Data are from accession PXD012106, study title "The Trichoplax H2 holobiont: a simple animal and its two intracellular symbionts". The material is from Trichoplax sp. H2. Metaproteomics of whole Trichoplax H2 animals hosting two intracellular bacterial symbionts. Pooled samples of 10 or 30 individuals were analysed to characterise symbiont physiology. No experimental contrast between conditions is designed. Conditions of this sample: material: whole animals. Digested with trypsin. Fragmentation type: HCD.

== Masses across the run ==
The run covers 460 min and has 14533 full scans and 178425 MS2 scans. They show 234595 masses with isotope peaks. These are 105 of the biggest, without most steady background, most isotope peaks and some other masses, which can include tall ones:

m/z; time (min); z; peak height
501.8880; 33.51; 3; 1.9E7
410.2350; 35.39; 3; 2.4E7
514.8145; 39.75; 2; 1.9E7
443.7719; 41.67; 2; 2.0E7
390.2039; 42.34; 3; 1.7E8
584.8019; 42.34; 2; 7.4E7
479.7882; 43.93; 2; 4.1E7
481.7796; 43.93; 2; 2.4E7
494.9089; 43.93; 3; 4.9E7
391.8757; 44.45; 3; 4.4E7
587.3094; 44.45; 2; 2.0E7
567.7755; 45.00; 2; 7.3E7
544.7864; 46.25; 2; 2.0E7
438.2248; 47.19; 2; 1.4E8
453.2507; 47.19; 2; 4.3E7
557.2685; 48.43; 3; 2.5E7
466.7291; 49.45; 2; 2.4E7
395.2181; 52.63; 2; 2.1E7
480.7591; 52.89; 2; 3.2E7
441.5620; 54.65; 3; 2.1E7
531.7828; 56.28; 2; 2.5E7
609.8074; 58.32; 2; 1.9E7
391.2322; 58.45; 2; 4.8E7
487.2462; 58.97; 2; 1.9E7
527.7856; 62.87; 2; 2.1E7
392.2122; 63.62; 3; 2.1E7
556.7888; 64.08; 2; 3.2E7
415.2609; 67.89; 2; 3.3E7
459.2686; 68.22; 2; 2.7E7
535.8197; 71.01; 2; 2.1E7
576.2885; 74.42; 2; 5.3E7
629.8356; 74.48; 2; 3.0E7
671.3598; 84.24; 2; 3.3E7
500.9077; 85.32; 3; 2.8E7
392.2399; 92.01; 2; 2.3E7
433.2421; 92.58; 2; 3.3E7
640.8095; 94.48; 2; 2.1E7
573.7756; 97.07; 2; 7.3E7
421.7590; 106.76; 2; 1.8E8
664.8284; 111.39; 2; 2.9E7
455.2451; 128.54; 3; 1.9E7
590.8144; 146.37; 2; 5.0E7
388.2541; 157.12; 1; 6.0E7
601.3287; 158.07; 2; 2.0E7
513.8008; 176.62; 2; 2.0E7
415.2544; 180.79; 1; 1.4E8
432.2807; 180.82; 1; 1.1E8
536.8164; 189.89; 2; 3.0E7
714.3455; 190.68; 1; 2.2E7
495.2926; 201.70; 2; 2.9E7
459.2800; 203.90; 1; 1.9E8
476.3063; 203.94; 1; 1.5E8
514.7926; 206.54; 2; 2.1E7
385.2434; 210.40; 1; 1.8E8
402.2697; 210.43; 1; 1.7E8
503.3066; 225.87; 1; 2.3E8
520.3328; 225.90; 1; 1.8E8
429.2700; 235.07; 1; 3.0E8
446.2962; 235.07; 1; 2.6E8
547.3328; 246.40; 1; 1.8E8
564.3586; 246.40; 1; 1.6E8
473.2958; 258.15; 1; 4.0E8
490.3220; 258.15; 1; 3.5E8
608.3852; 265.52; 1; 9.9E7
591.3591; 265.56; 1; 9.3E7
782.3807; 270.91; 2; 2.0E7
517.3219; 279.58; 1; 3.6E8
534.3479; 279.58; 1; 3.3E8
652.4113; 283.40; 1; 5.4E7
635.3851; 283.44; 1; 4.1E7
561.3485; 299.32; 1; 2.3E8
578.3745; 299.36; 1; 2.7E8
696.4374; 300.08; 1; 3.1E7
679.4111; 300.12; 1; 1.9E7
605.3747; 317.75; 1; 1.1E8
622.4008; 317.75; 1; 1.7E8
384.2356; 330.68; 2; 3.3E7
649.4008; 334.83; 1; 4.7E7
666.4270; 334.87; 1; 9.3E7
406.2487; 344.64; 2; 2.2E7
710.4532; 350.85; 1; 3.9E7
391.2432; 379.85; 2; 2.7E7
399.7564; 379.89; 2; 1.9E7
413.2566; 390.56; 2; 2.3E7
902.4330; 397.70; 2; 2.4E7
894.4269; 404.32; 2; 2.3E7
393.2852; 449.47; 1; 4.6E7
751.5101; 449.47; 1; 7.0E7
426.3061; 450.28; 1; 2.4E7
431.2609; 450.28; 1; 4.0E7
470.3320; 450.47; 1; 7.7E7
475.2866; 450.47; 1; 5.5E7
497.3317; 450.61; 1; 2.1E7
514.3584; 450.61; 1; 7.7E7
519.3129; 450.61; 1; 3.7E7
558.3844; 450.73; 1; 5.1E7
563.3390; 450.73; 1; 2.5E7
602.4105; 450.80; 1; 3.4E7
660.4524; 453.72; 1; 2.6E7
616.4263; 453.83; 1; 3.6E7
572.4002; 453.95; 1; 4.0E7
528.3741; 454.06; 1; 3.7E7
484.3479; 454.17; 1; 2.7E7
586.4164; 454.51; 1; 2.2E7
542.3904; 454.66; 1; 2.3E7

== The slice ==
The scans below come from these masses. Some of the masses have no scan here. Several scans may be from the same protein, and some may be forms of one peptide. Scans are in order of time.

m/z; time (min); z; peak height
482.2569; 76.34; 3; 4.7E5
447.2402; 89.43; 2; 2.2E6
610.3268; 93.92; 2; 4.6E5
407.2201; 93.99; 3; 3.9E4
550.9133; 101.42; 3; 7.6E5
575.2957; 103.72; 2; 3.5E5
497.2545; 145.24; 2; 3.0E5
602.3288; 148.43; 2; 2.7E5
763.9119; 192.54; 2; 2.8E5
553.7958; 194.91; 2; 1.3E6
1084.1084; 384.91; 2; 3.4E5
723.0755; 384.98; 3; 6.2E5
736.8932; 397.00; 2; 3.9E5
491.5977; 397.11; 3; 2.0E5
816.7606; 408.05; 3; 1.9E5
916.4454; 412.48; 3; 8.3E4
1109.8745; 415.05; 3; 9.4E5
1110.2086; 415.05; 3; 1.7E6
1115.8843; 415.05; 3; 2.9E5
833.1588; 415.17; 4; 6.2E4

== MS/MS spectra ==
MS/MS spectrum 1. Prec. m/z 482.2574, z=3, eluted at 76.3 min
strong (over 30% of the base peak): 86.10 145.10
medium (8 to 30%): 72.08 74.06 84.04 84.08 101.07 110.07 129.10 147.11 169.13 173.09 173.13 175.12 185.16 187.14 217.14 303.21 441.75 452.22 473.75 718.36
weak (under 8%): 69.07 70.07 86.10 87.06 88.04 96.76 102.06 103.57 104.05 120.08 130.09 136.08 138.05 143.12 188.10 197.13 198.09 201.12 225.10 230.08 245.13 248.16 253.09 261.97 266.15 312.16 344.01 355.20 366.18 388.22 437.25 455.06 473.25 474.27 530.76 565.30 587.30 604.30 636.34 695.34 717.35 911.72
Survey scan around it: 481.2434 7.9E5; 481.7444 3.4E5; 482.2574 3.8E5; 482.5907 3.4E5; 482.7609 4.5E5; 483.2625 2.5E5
Likeliest peptide: TAVIDHINYDKR
Posterior probability: 0.99
Peak annotations: 72.08 = Imm-V; 74.06 = a1; 84.08 = Imm-K-17; 86.10 = Imm-L/I; 87.06 = Imm-N; 88.04 = Imm-D; 110.07 = Imm-H; 136.08 = Imm-Y; 145.10 = a2; 173.09 = b2; 175.12 = y1; 225.10 = int(DH-28); 253.09 = int(DH); 303.21 = y2; 366.18 = int(IDH); 473.25 = y7^2+; 530.76 = y8^2+; 587.30 = y9^2+; 695.34 = y5

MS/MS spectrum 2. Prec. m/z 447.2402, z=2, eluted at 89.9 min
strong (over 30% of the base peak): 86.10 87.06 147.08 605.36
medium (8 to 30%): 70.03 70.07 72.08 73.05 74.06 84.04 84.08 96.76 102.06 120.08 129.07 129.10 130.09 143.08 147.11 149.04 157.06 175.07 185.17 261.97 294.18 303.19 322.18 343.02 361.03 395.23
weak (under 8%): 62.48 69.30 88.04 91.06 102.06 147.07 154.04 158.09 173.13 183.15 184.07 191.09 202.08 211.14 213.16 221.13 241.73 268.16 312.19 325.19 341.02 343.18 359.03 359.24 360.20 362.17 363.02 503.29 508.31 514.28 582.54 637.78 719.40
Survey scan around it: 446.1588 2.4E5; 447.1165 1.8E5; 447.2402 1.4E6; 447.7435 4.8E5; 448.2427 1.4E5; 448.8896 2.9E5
Likeliest peptide: SSNPITFK
Posterior probability: 0.99
Peak annotations: 70.07 = Imm-P; 74.06 = Imm-T; 84.08 = Imm-K-17; 86.10 = Imm-L/I; 87.06 = Imm-N; 120.08 = Imm-F; 129.10 = y1-18; 130.09 = y1-17; 147.08 = a2; 147.11 = y1; 157.06 = b2-18; 175.07 = b2; 294.18 = y2; 303.19 = y5^2+; 312.19 = int(PIT); 325.19 = int(NPI); 360.20 = y6^2+; 395.23 = y3; 508.31 = y4; 605.36 = y5; 719.40 = y6

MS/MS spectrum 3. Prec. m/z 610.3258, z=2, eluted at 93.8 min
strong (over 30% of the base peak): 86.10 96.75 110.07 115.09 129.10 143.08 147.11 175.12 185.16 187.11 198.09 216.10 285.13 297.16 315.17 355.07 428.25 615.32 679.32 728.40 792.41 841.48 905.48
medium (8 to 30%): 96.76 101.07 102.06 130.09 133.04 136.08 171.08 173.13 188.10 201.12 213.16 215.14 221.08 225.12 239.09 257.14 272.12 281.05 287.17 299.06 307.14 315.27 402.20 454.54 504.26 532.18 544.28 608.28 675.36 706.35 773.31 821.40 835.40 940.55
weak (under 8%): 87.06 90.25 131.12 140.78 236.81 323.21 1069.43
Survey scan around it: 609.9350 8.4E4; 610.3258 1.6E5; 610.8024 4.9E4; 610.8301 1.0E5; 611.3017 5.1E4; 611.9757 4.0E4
Likeliest peptide: NTVLIASM[Oxidation]QAR
Posterior probability: 0.99
Peak annotations: 86.10 = Imm-L/I; 87.06 = a1; 101.07 = Imm-Q; 175.12 = y1; 188.10 = a2; 198.09 = b2-18; 216.10 = b2; 287.17 = a3; 297.16 = b3-18; 315.17 = b3; 428.25 = b4; 544.28 = y5-64; 608.28 = y5; 615.32 = y6-64; 679.32 = y6; 728.40 = y7-64; 792.41 = y7; 841.48 = y8-64; 905.48 = y8; 940.55 = y9-64

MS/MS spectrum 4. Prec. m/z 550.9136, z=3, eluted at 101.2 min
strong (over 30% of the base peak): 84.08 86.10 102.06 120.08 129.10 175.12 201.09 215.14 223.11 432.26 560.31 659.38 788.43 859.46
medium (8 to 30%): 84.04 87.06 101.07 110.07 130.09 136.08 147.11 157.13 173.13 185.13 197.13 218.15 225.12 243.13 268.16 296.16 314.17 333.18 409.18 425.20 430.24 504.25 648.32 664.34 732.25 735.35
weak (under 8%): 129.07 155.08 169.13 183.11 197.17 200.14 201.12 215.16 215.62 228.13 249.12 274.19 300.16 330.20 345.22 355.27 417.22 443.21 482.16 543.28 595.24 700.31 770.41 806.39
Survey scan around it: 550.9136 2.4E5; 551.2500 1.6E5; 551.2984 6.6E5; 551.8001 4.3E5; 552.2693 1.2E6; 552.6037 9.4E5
Likeliest peptide: SYDDHNIASSVEDAK
Posterior probability: 0.99
Peak annotations: 84.04 = Imm-E-18; 84.08 = Imm-K-17; 86.10 = Imm-L/I; 87.06 = Imm-N; 102.06 = Imm-E; 110.07 = Imm-H; 129.10 = y1-18; 130.09 = y1-17; 136.08 = Imm-Y; 147.11 = y1; 200.14 = y2-18; 201.12 = y2-17; 218.15 = y2; 223.11 = a2; 333.18 = y3; 482.16 = int(DDHN); 543.28 = y5-18; 648.32 = y6; 732.25 = b6; 735.35 = y7; 806.39 = y8
Probable second peptide in the scan: ELAEVQSAVR/2 at m/z 551.30, with 175.12 = y1; 243.13 = b2; 274.19 = y2; 314.17 = b3; 345.22 = y3; 432.26 = y4; 443.21 = b4; 560.31 = y5; 659.38 = y6; 788.43 = y7; 859.46 = y8

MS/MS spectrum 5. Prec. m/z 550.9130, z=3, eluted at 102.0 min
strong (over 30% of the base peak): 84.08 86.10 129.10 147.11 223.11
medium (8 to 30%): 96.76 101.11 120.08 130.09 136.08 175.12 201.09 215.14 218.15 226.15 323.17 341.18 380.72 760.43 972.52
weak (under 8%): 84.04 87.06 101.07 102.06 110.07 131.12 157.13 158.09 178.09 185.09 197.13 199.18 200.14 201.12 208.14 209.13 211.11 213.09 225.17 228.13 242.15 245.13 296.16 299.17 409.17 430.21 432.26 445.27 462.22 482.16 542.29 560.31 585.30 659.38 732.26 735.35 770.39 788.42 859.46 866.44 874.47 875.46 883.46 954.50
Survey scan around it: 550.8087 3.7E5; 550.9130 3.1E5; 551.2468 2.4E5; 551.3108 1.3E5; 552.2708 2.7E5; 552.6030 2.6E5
Same precursor as scan 4. Recurring here: scan 4's b6, y1, y2 and y7.
Likeliest peptide: SYDDHNIASSVEDAK
Posterior probability: 0.90
Peak annotations: 84.04 = Imm-E-18; 84.08 = Imm-K-17; 86.10 = Imm-L/I; 87.06 = Imm-N; 101.11 = Imm-K; 102.06 = Imm-E; 110.07 = Imm-H; 129.10 = y1-18; 130.09 = y1-17; 136.08 = Imm-Y; 147.11 = y1; 200.14 = y2-18; 201.12 = y2-17; 218.15 = y2; 223.11 = a2; 299.17 = int(NIA); 462.22 = y4; 482.16 = int(DDHN); 732.26 = b6; 735.35 = y7
Probable second peptide in the scan: KPDPFANLAK/2 at m/z 550.81, with 226.15 = b2; 341.18 = b3; 445.27 = y4; 585.30 = b5; 760.43 = y7; 770.39 = b7; 875.46 = y8; 954.50 = b9; 972.52 = y9

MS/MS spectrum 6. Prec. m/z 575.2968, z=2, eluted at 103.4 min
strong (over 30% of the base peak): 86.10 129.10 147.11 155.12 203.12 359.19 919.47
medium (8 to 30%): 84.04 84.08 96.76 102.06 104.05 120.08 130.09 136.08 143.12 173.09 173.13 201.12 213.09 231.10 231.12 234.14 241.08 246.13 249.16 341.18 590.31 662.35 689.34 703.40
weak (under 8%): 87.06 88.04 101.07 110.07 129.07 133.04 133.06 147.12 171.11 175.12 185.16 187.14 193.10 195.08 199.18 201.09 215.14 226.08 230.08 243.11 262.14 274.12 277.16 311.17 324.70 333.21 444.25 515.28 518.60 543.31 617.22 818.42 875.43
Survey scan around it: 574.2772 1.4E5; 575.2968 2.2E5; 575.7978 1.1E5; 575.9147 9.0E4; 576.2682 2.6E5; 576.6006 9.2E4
Likeliest peptide: VMTDIQEVSK
Posterior probability: 0.99
Peak annotations: 84.04 = Imm-E-18; 84.08 = Imm-K-17; 86.10 = Imm-L/I; 88.04 = Imm-D; 101.07 = Imm-Q; 102.06 = Imm-E; 104.05 = Imm-M; 129.10 = y1-18; 130.09 = y1-17; 147.11 = y1; 203.12 = a2; 231.12 = b2; 234.14 = y2; 333.21 = y3; 444.25 = y4-18; 590.31 = y5; 703.40 = y6; 818.42 = y7; 919.47 = y8

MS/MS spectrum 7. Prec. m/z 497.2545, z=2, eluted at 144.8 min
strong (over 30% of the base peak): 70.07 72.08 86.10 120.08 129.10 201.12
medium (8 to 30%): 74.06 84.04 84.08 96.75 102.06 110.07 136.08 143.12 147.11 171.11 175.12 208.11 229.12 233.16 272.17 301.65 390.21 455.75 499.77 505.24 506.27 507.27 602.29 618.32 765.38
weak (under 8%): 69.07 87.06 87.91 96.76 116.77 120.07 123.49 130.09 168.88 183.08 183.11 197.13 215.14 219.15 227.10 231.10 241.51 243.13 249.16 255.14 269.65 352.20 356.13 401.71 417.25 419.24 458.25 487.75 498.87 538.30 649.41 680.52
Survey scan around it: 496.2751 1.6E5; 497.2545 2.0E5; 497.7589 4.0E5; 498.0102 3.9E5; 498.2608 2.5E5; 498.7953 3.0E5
Likeliest peptide: DIFIDSQR
Posterior probability: 0.98
Peak annotations: 84.04 = Imm-Q-17; 86.10 = Imm-L/I; 120.08 = Imm-F; 175.12 = y1; 201.12 = a2; 229.12 = b2; 390.21 = y3; 505.24 = y4; 618.32 = y5; 765.38 = y6

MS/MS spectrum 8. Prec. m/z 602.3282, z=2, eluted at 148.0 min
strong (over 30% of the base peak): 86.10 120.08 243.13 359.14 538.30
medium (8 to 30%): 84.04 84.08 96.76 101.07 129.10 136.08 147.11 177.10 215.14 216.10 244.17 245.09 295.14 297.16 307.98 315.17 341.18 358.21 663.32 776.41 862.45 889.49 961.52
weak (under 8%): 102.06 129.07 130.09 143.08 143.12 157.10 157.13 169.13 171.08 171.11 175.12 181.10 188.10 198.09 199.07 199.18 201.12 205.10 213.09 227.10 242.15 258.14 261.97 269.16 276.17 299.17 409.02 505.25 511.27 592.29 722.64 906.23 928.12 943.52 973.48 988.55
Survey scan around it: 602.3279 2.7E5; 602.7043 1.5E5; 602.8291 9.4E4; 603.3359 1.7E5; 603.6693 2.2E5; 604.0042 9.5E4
Relative to scan 3, this peptide measures about 16.00 Da lighter. Shared peaks include that scan's b2, b3 and y1. Shifted by that mass: scan 3's y5 to 592.29, y6 to 663.32, y7 to 776.41, y8 to 889.49.
Likeliest peptide: NTVLIASMQAR
Posterior probability: 0.99
Peak annotations: 84.04 = Imm-Q-17; 86.10 = Imm-L/I; 101.07 = Imm-Q; 175.12 = y1; 188.10 = a2; 198.09 = b2-18; 199.07 = b2-17; 216.10 = b2; 297.16 = b3-18; 315.17 = b3; 505.25 = y4; 592.29 = y5; 663.32 = y6; 776.41 = y7; 889.49 = y8; 988.55 = y9

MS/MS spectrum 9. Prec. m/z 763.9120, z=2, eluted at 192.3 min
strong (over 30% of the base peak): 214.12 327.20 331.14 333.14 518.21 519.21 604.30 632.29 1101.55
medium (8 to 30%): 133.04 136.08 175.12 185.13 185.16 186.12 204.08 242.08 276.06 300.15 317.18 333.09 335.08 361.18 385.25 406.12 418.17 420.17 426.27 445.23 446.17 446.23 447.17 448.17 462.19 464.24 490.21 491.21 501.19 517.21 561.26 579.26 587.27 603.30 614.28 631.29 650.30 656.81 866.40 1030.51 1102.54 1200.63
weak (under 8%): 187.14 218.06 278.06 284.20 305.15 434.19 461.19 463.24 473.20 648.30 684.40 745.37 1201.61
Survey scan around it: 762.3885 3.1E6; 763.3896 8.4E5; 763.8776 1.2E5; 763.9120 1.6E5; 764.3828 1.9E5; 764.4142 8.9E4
Likeliest peptide: NVLVAGSSDIGEPIR
Posterior probability: 0.99
Peak annotations: 175.12 = y1; 186.12 = a2; 214.12 = b2; 327.20 = b3; 385.25 = y3; 426.27 = b4; 684.40 = y6; 1030.51 = y10; 1101.55 = y11; 1200.63 = y12

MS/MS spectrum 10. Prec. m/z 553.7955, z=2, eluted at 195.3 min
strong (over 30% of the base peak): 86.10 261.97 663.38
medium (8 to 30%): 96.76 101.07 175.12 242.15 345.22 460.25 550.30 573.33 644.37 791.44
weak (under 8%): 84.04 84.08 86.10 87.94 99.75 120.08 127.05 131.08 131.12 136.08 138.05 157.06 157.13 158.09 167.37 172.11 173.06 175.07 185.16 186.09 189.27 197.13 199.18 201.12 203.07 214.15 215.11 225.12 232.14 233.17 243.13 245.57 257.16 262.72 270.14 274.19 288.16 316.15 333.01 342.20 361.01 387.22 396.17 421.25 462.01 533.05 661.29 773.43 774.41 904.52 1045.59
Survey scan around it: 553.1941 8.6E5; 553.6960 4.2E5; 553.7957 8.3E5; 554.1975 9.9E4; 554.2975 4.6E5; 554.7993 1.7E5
Likeliest peptide: SDIQLEFVR
Posterior probability: 0.99
Peak annotations: 84.04 = Imm-E-18; 86.10 = Imm-L/I; 101.07 = Imm-Q; 120.08 = Imm-F; 158.09 = y1-17; 175.07 = a2; 175.12 = y1; 203.07 = b2; 214.15 = int(IQ-28); 225.12 = int(LE-18); 242.15 = int(IQ); 243.13 = int(LE); 257.16 = y2-17; 274.19 = y2; 288.16 = a3; 316.15 = b3; 387.22 = y6-18^2+; 421.25 = y3; 550.30 = y4; 663.38 = y5; 773.43 = y6-18; 774.41 = y6-17; 791.44 = y6; 904.52 = y7

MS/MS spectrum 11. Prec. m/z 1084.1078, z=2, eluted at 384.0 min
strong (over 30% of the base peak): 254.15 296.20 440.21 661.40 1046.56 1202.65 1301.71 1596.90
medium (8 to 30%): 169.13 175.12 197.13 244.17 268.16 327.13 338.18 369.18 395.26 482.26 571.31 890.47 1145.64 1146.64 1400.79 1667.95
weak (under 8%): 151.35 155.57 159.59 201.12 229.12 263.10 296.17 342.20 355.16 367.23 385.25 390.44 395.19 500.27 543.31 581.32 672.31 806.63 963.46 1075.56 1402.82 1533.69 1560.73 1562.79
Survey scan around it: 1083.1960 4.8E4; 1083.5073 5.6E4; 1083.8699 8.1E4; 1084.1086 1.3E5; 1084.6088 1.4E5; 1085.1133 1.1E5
Likeliest peptide: ASLIDAPVVVGVGVNDPLLYR
Posterior probability: 0.99
Peak annotations: 169.13 = int(PV-28); 175.12 = y1; 197.13 = int(PV); 201.12 = int(SL); 229.12 = int(ID); 244.17 = a3; 254.15 = b3-18; 268.16 = int(APV); 296.20 = int(PVV); 327.13 = int(NDP); 338.18 = y2; 342.20 = int(LID); 367.23 = b4-18; 385.25 = b4; 395.26 = int(PVVV); 440.21 = int(NDPL); 482.26 = b5-18; 500.27 = b5; 543.31 = a6; 571.31 = b6; 661.40 = y5; 890.47 = y7; 1046.56 = y9; 1145.64 = y10; 1146.64 = y10 isotope; 1202.65 = y11; 1301.71 = y12; 1400.79 = y13; 1596.90 = y15; 1667.95 = y16

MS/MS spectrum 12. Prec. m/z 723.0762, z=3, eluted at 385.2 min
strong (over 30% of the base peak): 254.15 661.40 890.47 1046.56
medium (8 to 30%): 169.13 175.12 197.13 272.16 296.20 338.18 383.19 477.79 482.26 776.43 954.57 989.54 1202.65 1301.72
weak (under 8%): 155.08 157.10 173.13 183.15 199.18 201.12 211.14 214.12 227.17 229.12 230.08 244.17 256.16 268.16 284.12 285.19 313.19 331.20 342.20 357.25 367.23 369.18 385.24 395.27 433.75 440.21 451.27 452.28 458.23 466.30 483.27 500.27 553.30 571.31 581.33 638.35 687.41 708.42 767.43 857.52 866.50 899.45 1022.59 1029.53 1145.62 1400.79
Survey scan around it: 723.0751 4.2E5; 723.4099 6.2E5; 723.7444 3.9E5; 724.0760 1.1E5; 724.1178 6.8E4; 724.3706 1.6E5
The same neutral mass as scan 11, in a different charge state. The peaks in common include scan 11's y2, y5, y7, y9, y10, y11, y12 and y13.
Likeliest peptide: ASLIDAPVVVGVGVNDPLLYR
Posterior probability: 0.99
Peak annotations: 157.10 = int(VG); 169.13 = int(PV-28); 173.13 = int(SL-28); 175.12 = y1; 183.15 = int(PL-28); 197.13 = int(PV); 199.18 = int(LI-28); 201.12 = int(SL); 211.14 = int(PL); 214.12 = int(VN); 227.17 = int(LI); 229.12 = int(ID); 230.08 = int(ND); 244.17 = a3; 254.15 = b3-18; 256.16 = int(VVG); 268.16 = int(APV); 272.16 = b3; 284.12 = int(DAP); 296.20 = int(PVV); 313.19 = int(VGVG); 331.20 = y5^2+; 338.18 = y2; 342.20 = int(LID); 357.25 = a4; 367.23 = b4-18; 383.19 = int(DAPV); 385.24 = b4; 395.27 = int(PVVV); 440.21 = int(NDPL); 451.27 = y3; 452.28 = int(PVVVG); 482.26 = b5-18; 500.27 = b5; 553.30 = b6-18; 571.31 = b6; 661.40 = y5; 767.43 = b8; 776.43 = y6; 866.50 = b9; 890.47 = y7; 989.54 = y8; 1022.59 = b11; 1029.53 = y9-17; 1046.56 = y9; 1145.62 = y10; 1202.65 = y11; 1301.72 = y12; 1400.79 = y13

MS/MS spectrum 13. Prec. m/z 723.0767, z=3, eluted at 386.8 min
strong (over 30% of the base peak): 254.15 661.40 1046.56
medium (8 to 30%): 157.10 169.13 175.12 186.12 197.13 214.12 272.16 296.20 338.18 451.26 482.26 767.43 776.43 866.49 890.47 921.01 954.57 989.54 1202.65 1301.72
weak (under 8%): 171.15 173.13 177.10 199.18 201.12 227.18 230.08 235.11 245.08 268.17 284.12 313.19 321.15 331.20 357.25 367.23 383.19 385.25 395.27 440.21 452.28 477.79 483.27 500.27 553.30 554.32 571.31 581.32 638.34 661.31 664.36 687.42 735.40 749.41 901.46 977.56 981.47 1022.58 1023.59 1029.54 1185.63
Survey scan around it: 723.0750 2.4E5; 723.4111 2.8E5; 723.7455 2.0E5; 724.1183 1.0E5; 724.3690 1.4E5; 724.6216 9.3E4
Same precursor as scan 12, but 2 min later. The peaks in common include that scan's y5, y5^2+, y6, y7, y8, y9, y11 and y12.
Likeliest peptide: ASLIDAPVVVGVGVNDPLLYR
Posterior probability: 0.99
Peak annotations: 157.10 = int(VG); 169.13 = int(PV-28); 173.13 = int(SL-28); 175.12 = y1; 186.12 = int(VN-28); 197.13 = int(PV); 199.18 = int(LI-28); 201.12 = int(SL); 214.12 = int(VN); 227.18 = int(LI); 230.08 = int(ND); 254.15 = b3-18; 268.17 = int(APV); 272.16 = b3; 284.12 = int(DAP); 296.20 = int(PVV); 313.19 = int(VGVG); 321.15 = y2-17; 331.20 = y5^2+; 338.18 = y2; 357.25 = a4; 367.23 = b4-18; 383.19 = int(DAPV); 385.25 = b4; 395.27 = int(PVVV); 440.21 = int(NDPL); 451.26 = y3; 452.28 = int(PVVVG); 482.26 = b5-18; 500.27 = b5; 553.30 = b6-18; 571.31 = b6; 661.40 = y5; 749.41 = b8-18; 767.43 = b8; 776.43 = y6; 866.49 = b9; 890.47 = y7; 989.54 = y8; 1022.58 = b11; 1023.59 = b11 isotope; 1029.54 = y9-17; 1046.56 = y9; 1185.63 = y11-17; 1202.65 = y11; 1301.72 = y12

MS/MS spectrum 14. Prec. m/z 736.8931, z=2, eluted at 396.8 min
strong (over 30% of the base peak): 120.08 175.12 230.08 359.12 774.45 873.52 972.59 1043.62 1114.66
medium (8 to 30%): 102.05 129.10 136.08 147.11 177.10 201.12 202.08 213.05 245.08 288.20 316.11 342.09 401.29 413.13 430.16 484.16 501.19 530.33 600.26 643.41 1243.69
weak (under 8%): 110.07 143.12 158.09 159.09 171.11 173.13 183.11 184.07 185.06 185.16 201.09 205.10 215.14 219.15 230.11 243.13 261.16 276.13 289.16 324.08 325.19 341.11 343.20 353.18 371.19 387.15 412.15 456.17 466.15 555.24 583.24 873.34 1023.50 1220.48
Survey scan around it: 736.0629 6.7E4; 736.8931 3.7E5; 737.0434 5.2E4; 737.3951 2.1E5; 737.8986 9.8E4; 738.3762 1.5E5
Likeliest peptide: NDEAAVVMLELLR
Posterior probability: 0.99
Peak annotations: 102.05 = Imm-E; 143.12 = int(AV-28); 158.09 = y1-17; 171.11 = int(AV); 175.12 = y1; 201.09 = int(EA); 202.08 = a2; 213.05 = b2-17; 215.14 = int(LE-28); 230.08 = b2; 243.13 = int(LE); 245.08 = int(DE); 288.20 = y2; 316.11 = int(DEA); 341.11 = b3-18; 342.09 = b3-17; 359.12 = b3; 387.15 = int(DEAA); 401.29 = y3; 412.15 = b4-18; 413.13 = b4-17; 430.16 = b4; 484.16 = b5-17; 501.19 = b5; 530.33 = y4; 583.24 = b6-17; 600.26 = b6; 643.41 = y5; 774.45 = y6; 873.52 = y7; 972.59 = y8; 1043.62 = y9; 1114.66 = y10

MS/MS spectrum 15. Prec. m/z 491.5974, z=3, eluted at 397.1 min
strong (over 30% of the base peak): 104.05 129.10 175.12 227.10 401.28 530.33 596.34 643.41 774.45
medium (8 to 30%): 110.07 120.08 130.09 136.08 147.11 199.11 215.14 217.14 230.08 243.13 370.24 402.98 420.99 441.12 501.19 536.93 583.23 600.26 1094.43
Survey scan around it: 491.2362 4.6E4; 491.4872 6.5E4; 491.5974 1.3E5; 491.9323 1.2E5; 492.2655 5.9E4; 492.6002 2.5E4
Same neutral mass as scan 14, at another charge and at about the same time. The peaks in common include that scan's b2, b5, b6, y1, y3, y4, y5 and y6.
Likeliest peptide: NDEAAVVMLELLR
Posterior probability: 0.99
Peak annotations: 104.05 = Imm-M; 175.12 = y1; 230.08 = b2; 243.13 = int(LE); 401.28 = y3; 501.19 = b5; 530.33 = y4; 583.23 = b6-17; 600.26 = b6; 643.41 = y5; 774.45 = y6

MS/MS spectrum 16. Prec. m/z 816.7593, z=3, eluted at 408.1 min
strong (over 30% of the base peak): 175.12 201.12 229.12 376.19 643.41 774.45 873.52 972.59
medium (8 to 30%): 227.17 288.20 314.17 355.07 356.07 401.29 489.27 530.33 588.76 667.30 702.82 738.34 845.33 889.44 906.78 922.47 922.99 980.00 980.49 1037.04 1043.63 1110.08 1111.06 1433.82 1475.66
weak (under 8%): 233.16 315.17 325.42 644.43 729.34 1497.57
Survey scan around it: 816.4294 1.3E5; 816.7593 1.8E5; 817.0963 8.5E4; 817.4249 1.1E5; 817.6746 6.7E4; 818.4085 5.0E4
Likeliest peptide: DIFIDSQRNDEAAVVMLELLR via the M+1 peak
Posterior probability: 0.99
Peak annotations: 175.12 = y1; 201.12 = a2; 227.17 = int(LL); 229.12 = b2; 288.20 = y2; 376.19 = b3; 401.29 = y3; 489.27 = b4; 530.33 = y4; 643.41 = y5; 667.30 = b11^2+; 702.82 = b12^2+; 729.34 = b13-18^2+; 738.34 = b13^2+; 774.45 = y6; 873.52 = y7; 922.47 = y16^2+; 972.59 = y8; 980.00 = y17^2+; 1043.63 = y9; 1110.08 = y19^2+; 1475.66 = b13

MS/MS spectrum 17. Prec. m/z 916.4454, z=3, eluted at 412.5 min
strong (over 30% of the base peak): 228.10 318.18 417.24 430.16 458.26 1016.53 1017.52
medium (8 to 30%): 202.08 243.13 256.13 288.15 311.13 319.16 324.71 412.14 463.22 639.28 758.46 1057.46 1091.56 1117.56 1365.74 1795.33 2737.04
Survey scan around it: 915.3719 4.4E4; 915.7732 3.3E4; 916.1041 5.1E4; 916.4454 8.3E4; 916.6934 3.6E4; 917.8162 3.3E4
Likeliest peptide: EAQFYTVGDELEFTVDIEELVNGK via the M+2 peak
Posterior probability: 0.60
Peak annotations: 311.13 = b3-18; 318.18 = y3; 417.24 = y4; 639.28 = b5; 1016.53 = y9

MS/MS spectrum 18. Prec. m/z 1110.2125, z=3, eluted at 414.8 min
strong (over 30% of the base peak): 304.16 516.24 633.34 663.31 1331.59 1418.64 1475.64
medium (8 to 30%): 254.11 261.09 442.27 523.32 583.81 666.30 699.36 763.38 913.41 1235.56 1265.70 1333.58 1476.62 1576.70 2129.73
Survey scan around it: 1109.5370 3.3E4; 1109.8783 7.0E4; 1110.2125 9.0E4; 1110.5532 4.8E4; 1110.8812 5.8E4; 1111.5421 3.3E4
Likeliest peptide: GIGLTVDADNPLVMEILTGSPSSFSYFPDER via the M+1 peak
Posterior probability: 0.90
Peak annotations: 261.09 = int(ME); 304.16 = y2; 442.27 = b5; 516.24 = y4; 523.32 = b6-18; 663.31 = y5; 666.30 = y11^2+; 913.41 = y7; 1265.70 = b13; 1331.59 = y11; 1418.64 = y12; 1475.64 = y13; 1576.70 = y14

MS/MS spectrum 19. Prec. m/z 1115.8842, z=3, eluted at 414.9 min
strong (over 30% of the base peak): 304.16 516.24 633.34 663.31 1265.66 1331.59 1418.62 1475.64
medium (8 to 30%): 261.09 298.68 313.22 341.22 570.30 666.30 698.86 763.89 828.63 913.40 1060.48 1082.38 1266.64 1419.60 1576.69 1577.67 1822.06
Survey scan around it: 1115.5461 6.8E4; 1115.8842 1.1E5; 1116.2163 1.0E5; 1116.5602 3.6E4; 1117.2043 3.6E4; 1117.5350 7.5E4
Likeliest peptide: GIGLTVDADNPLVM[Oxidation]EILTGSPSSFSYFPDER via the M+2 peak
Posterior probability: 0.90
Peak annotations: 304.16 = y2; 313.22 = a4; 341.22 = b4; 516.24 = y4; 663.31 = y5; 666.30 = y11^2+; 913.40 = y7; 1060.48 = y8; 1265.66 = b13; 1331.59 = y11; 1418.62 = y12; 1475.64 = y13; 1576.69 = y14

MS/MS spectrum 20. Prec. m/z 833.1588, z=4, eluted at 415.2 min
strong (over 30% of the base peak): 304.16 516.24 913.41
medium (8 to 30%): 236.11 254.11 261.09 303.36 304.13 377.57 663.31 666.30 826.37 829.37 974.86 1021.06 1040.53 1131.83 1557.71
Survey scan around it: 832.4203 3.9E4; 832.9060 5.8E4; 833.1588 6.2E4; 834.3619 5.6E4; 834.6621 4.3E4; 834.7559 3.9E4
Likeliest peptide: GIGLTVDADNPLVMEILTGSPSSFSYFPDER via the M+2 peak
Posterior probability: 0.60
Peak annotations: 261.09 = int(ME); 304.16 = y2; 516.24 = y4; 663.31 = y5; 666.30 = y11^2+; 826.37 = y6; 913.41 = y7

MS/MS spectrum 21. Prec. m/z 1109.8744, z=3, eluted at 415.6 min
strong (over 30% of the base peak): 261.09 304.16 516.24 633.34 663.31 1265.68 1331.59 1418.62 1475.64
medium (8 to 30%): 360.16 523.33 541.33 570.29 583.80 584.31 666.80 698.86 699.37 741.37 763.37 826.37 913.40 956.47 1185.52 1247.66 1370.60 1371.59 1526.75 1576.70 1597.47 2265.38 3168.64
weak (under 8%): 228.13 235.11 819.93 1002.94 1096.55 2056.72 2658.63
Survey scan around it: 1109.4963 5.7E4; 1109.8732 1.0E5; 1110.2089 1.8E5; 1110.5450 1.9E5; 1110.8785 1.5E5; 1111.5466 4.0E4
Likeliest peptide: GIGLTVDADNPLVMEILTGSPSSFSYFPDER
Posterior probability: 0.90
Peak annotations: 228.13 = b3; 235.11 = int(SF); 261.09 = int(ME); 304.16 = y2; 360.16 = int(VME); 516.24 = y4; 523.33 = b6-18; 541.33 = b6; 570.29 = int(PLVME); 663.31 = y5; 826.37 = y6; 913.40 = y7; 956.47 = b10; 1247.66 = b13-18; 1265.68 = b13; 1331.59 = y11; 1418.62 = y12; 1475.64 = y13; 1576.70 = y14

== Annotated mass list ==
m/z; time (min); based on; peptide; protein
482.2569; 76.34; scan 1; TAVIDHINYDKR; Dolichyl-diphosphooligosaccharide--protein glycosyltransferase 48 kDa subunit (B3S0A3)
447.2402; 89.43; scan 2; SSNPITFK; Dolichyl-diphosphooligosaccharide--protein glycosyltransferase 48 kDa subunit (B3S0A3)
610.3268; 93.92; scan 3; NTVLIASM[Oxidation]QAR; Dolichyl-diphosphooligosaccharide--protein glycosyltransferase 48 kDa subunit (B3S0A3)
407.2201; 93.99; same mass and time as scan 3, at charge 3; NTVLIASM[Oxidation]QAR; Dolichyl-diphosphooligosaccharide--protein glycosyltransferase 48 kDa subunit (B3S0A3)
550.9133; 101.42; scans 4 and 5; SYDDHNIASSVEDAK; Eukaryotic translation initiation factor 3 subunit M (B3RK58)
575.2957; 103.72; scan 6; VMTDIQEVSK; Eukaryotic translation initiation factor 3 subunit M (B3RK58)
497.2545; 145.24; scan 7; DIFIDSQR; Eukaryotic translation initiation factor 3 subunit M (B3RK58)
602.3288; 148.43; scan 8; NTVLIASMQAR; Dolichyl-diphosphooligosaccharide--protein glycosyltransferase 48 kDa subunit (B3S0A3)
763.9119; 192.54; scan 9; NVLVAGSSDIGEPIR; Dolichyl-diphosphooligosaccharide--protein glycosyltransferase 48 kDa subunit (B3S0A3)
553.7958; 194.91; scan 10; SDIQLEFVR; Dolichyl-diphosphooligosaccharide--protein glycosyltransferase 48 kDa subunit (B3S0A3)
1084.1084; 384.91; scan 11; ASLIDAPVVVGVGVNDPLLYR; Dolichyl-diphosphooligosaccharide--protein glycosyltransferase 48 kDa subunit (B3S0A3)
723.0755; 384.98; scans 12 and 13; ASLIDAPVVVGVGVNDPLLYR; Dolichyl-diphosphooligosaccharide--protein glycosyltransferase 48 kDa subunit (B3S0A3)
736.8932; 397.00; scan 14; NDEAAVVMLELLR; Eukaryotic translation initiation factor 3 subunit M (B3RK58)
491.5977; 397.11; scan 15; NDEAAVVMLELLR; Eukaryotic translation initiation factor 3 subunit M (B3RK58)
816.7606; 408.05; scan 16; DIFIDSQRNDEAAVVMLELLR via the M+1 peak; Eukaryotic translation initiation factor 3 subunit M (B3RK58)
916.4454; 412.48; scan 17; EAQFYTVGDELEFTVDIEELVNGK via the M+2 peak (uncertain); Dolichyl-diphosphooligosaccharide--protein glycosyltransferase 48 kDa subunit (B3S0A3), if the peptide is right
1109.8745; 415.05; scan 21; GIGLTVDADNPLVMEILTGSPSSFSYFPDER; Dolichyl-diphosphooligosaccharide--protein glycosyltransferase 48 kDa subunit (B3S0A3)
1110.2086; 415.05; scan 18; GIGLTVDADNPLVMEILTGSPSSFSYFPDER via the M+1 peak; Dolichyl-diphosphooligosaccharide--protein glycosyltransferase 48 kDa subunit (B3S0A3)
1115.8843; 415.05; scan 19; GIGLTVDADNPLVM[Oxidation]EILTGSPSSFSYFPDER via the M+2 peak; Dolichyl-diphosphooligosaccharide--protein glycosyltransferase 48 kDa subunit (B3S0A3)
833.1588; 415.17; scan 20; GIGLTVDADNPLVMEILTGSPSSFSYFPDER via the M+2 peak (uncertain); Dolichyl-diphosphooligosaccharide--protein glycosyltransferase 48 kDa subunit (B3S0A3), if the peptide is right

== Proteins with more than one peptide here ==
- Scans 1, 2, 3, 8, 9, 10, 11, 12, 13, 18, 19 and 21: 7 peptides of Dolichyl-diphosphooligosaccharide--protein glycosyltransferase 48 kDa subunit (TRIADDRAFT_37905, B3S0A3, Trichoplax adhaerens). These scans cover residues 109-123, 138-149, 163-214, 225-235, 336-344 and 356-363 of its 445 residues. Scans 17 and 20 may belong here too.
- Scans 4, 5, 6, 7, 14, 15 and 16: 5 peptides of Eukaryotic translation initiation factor 3 subunit M (TRIADDRAFT_63476, B3RK58, Trichoplax adhaerens). These scans cover residues 159-168 and 189-224 of its 395 residues.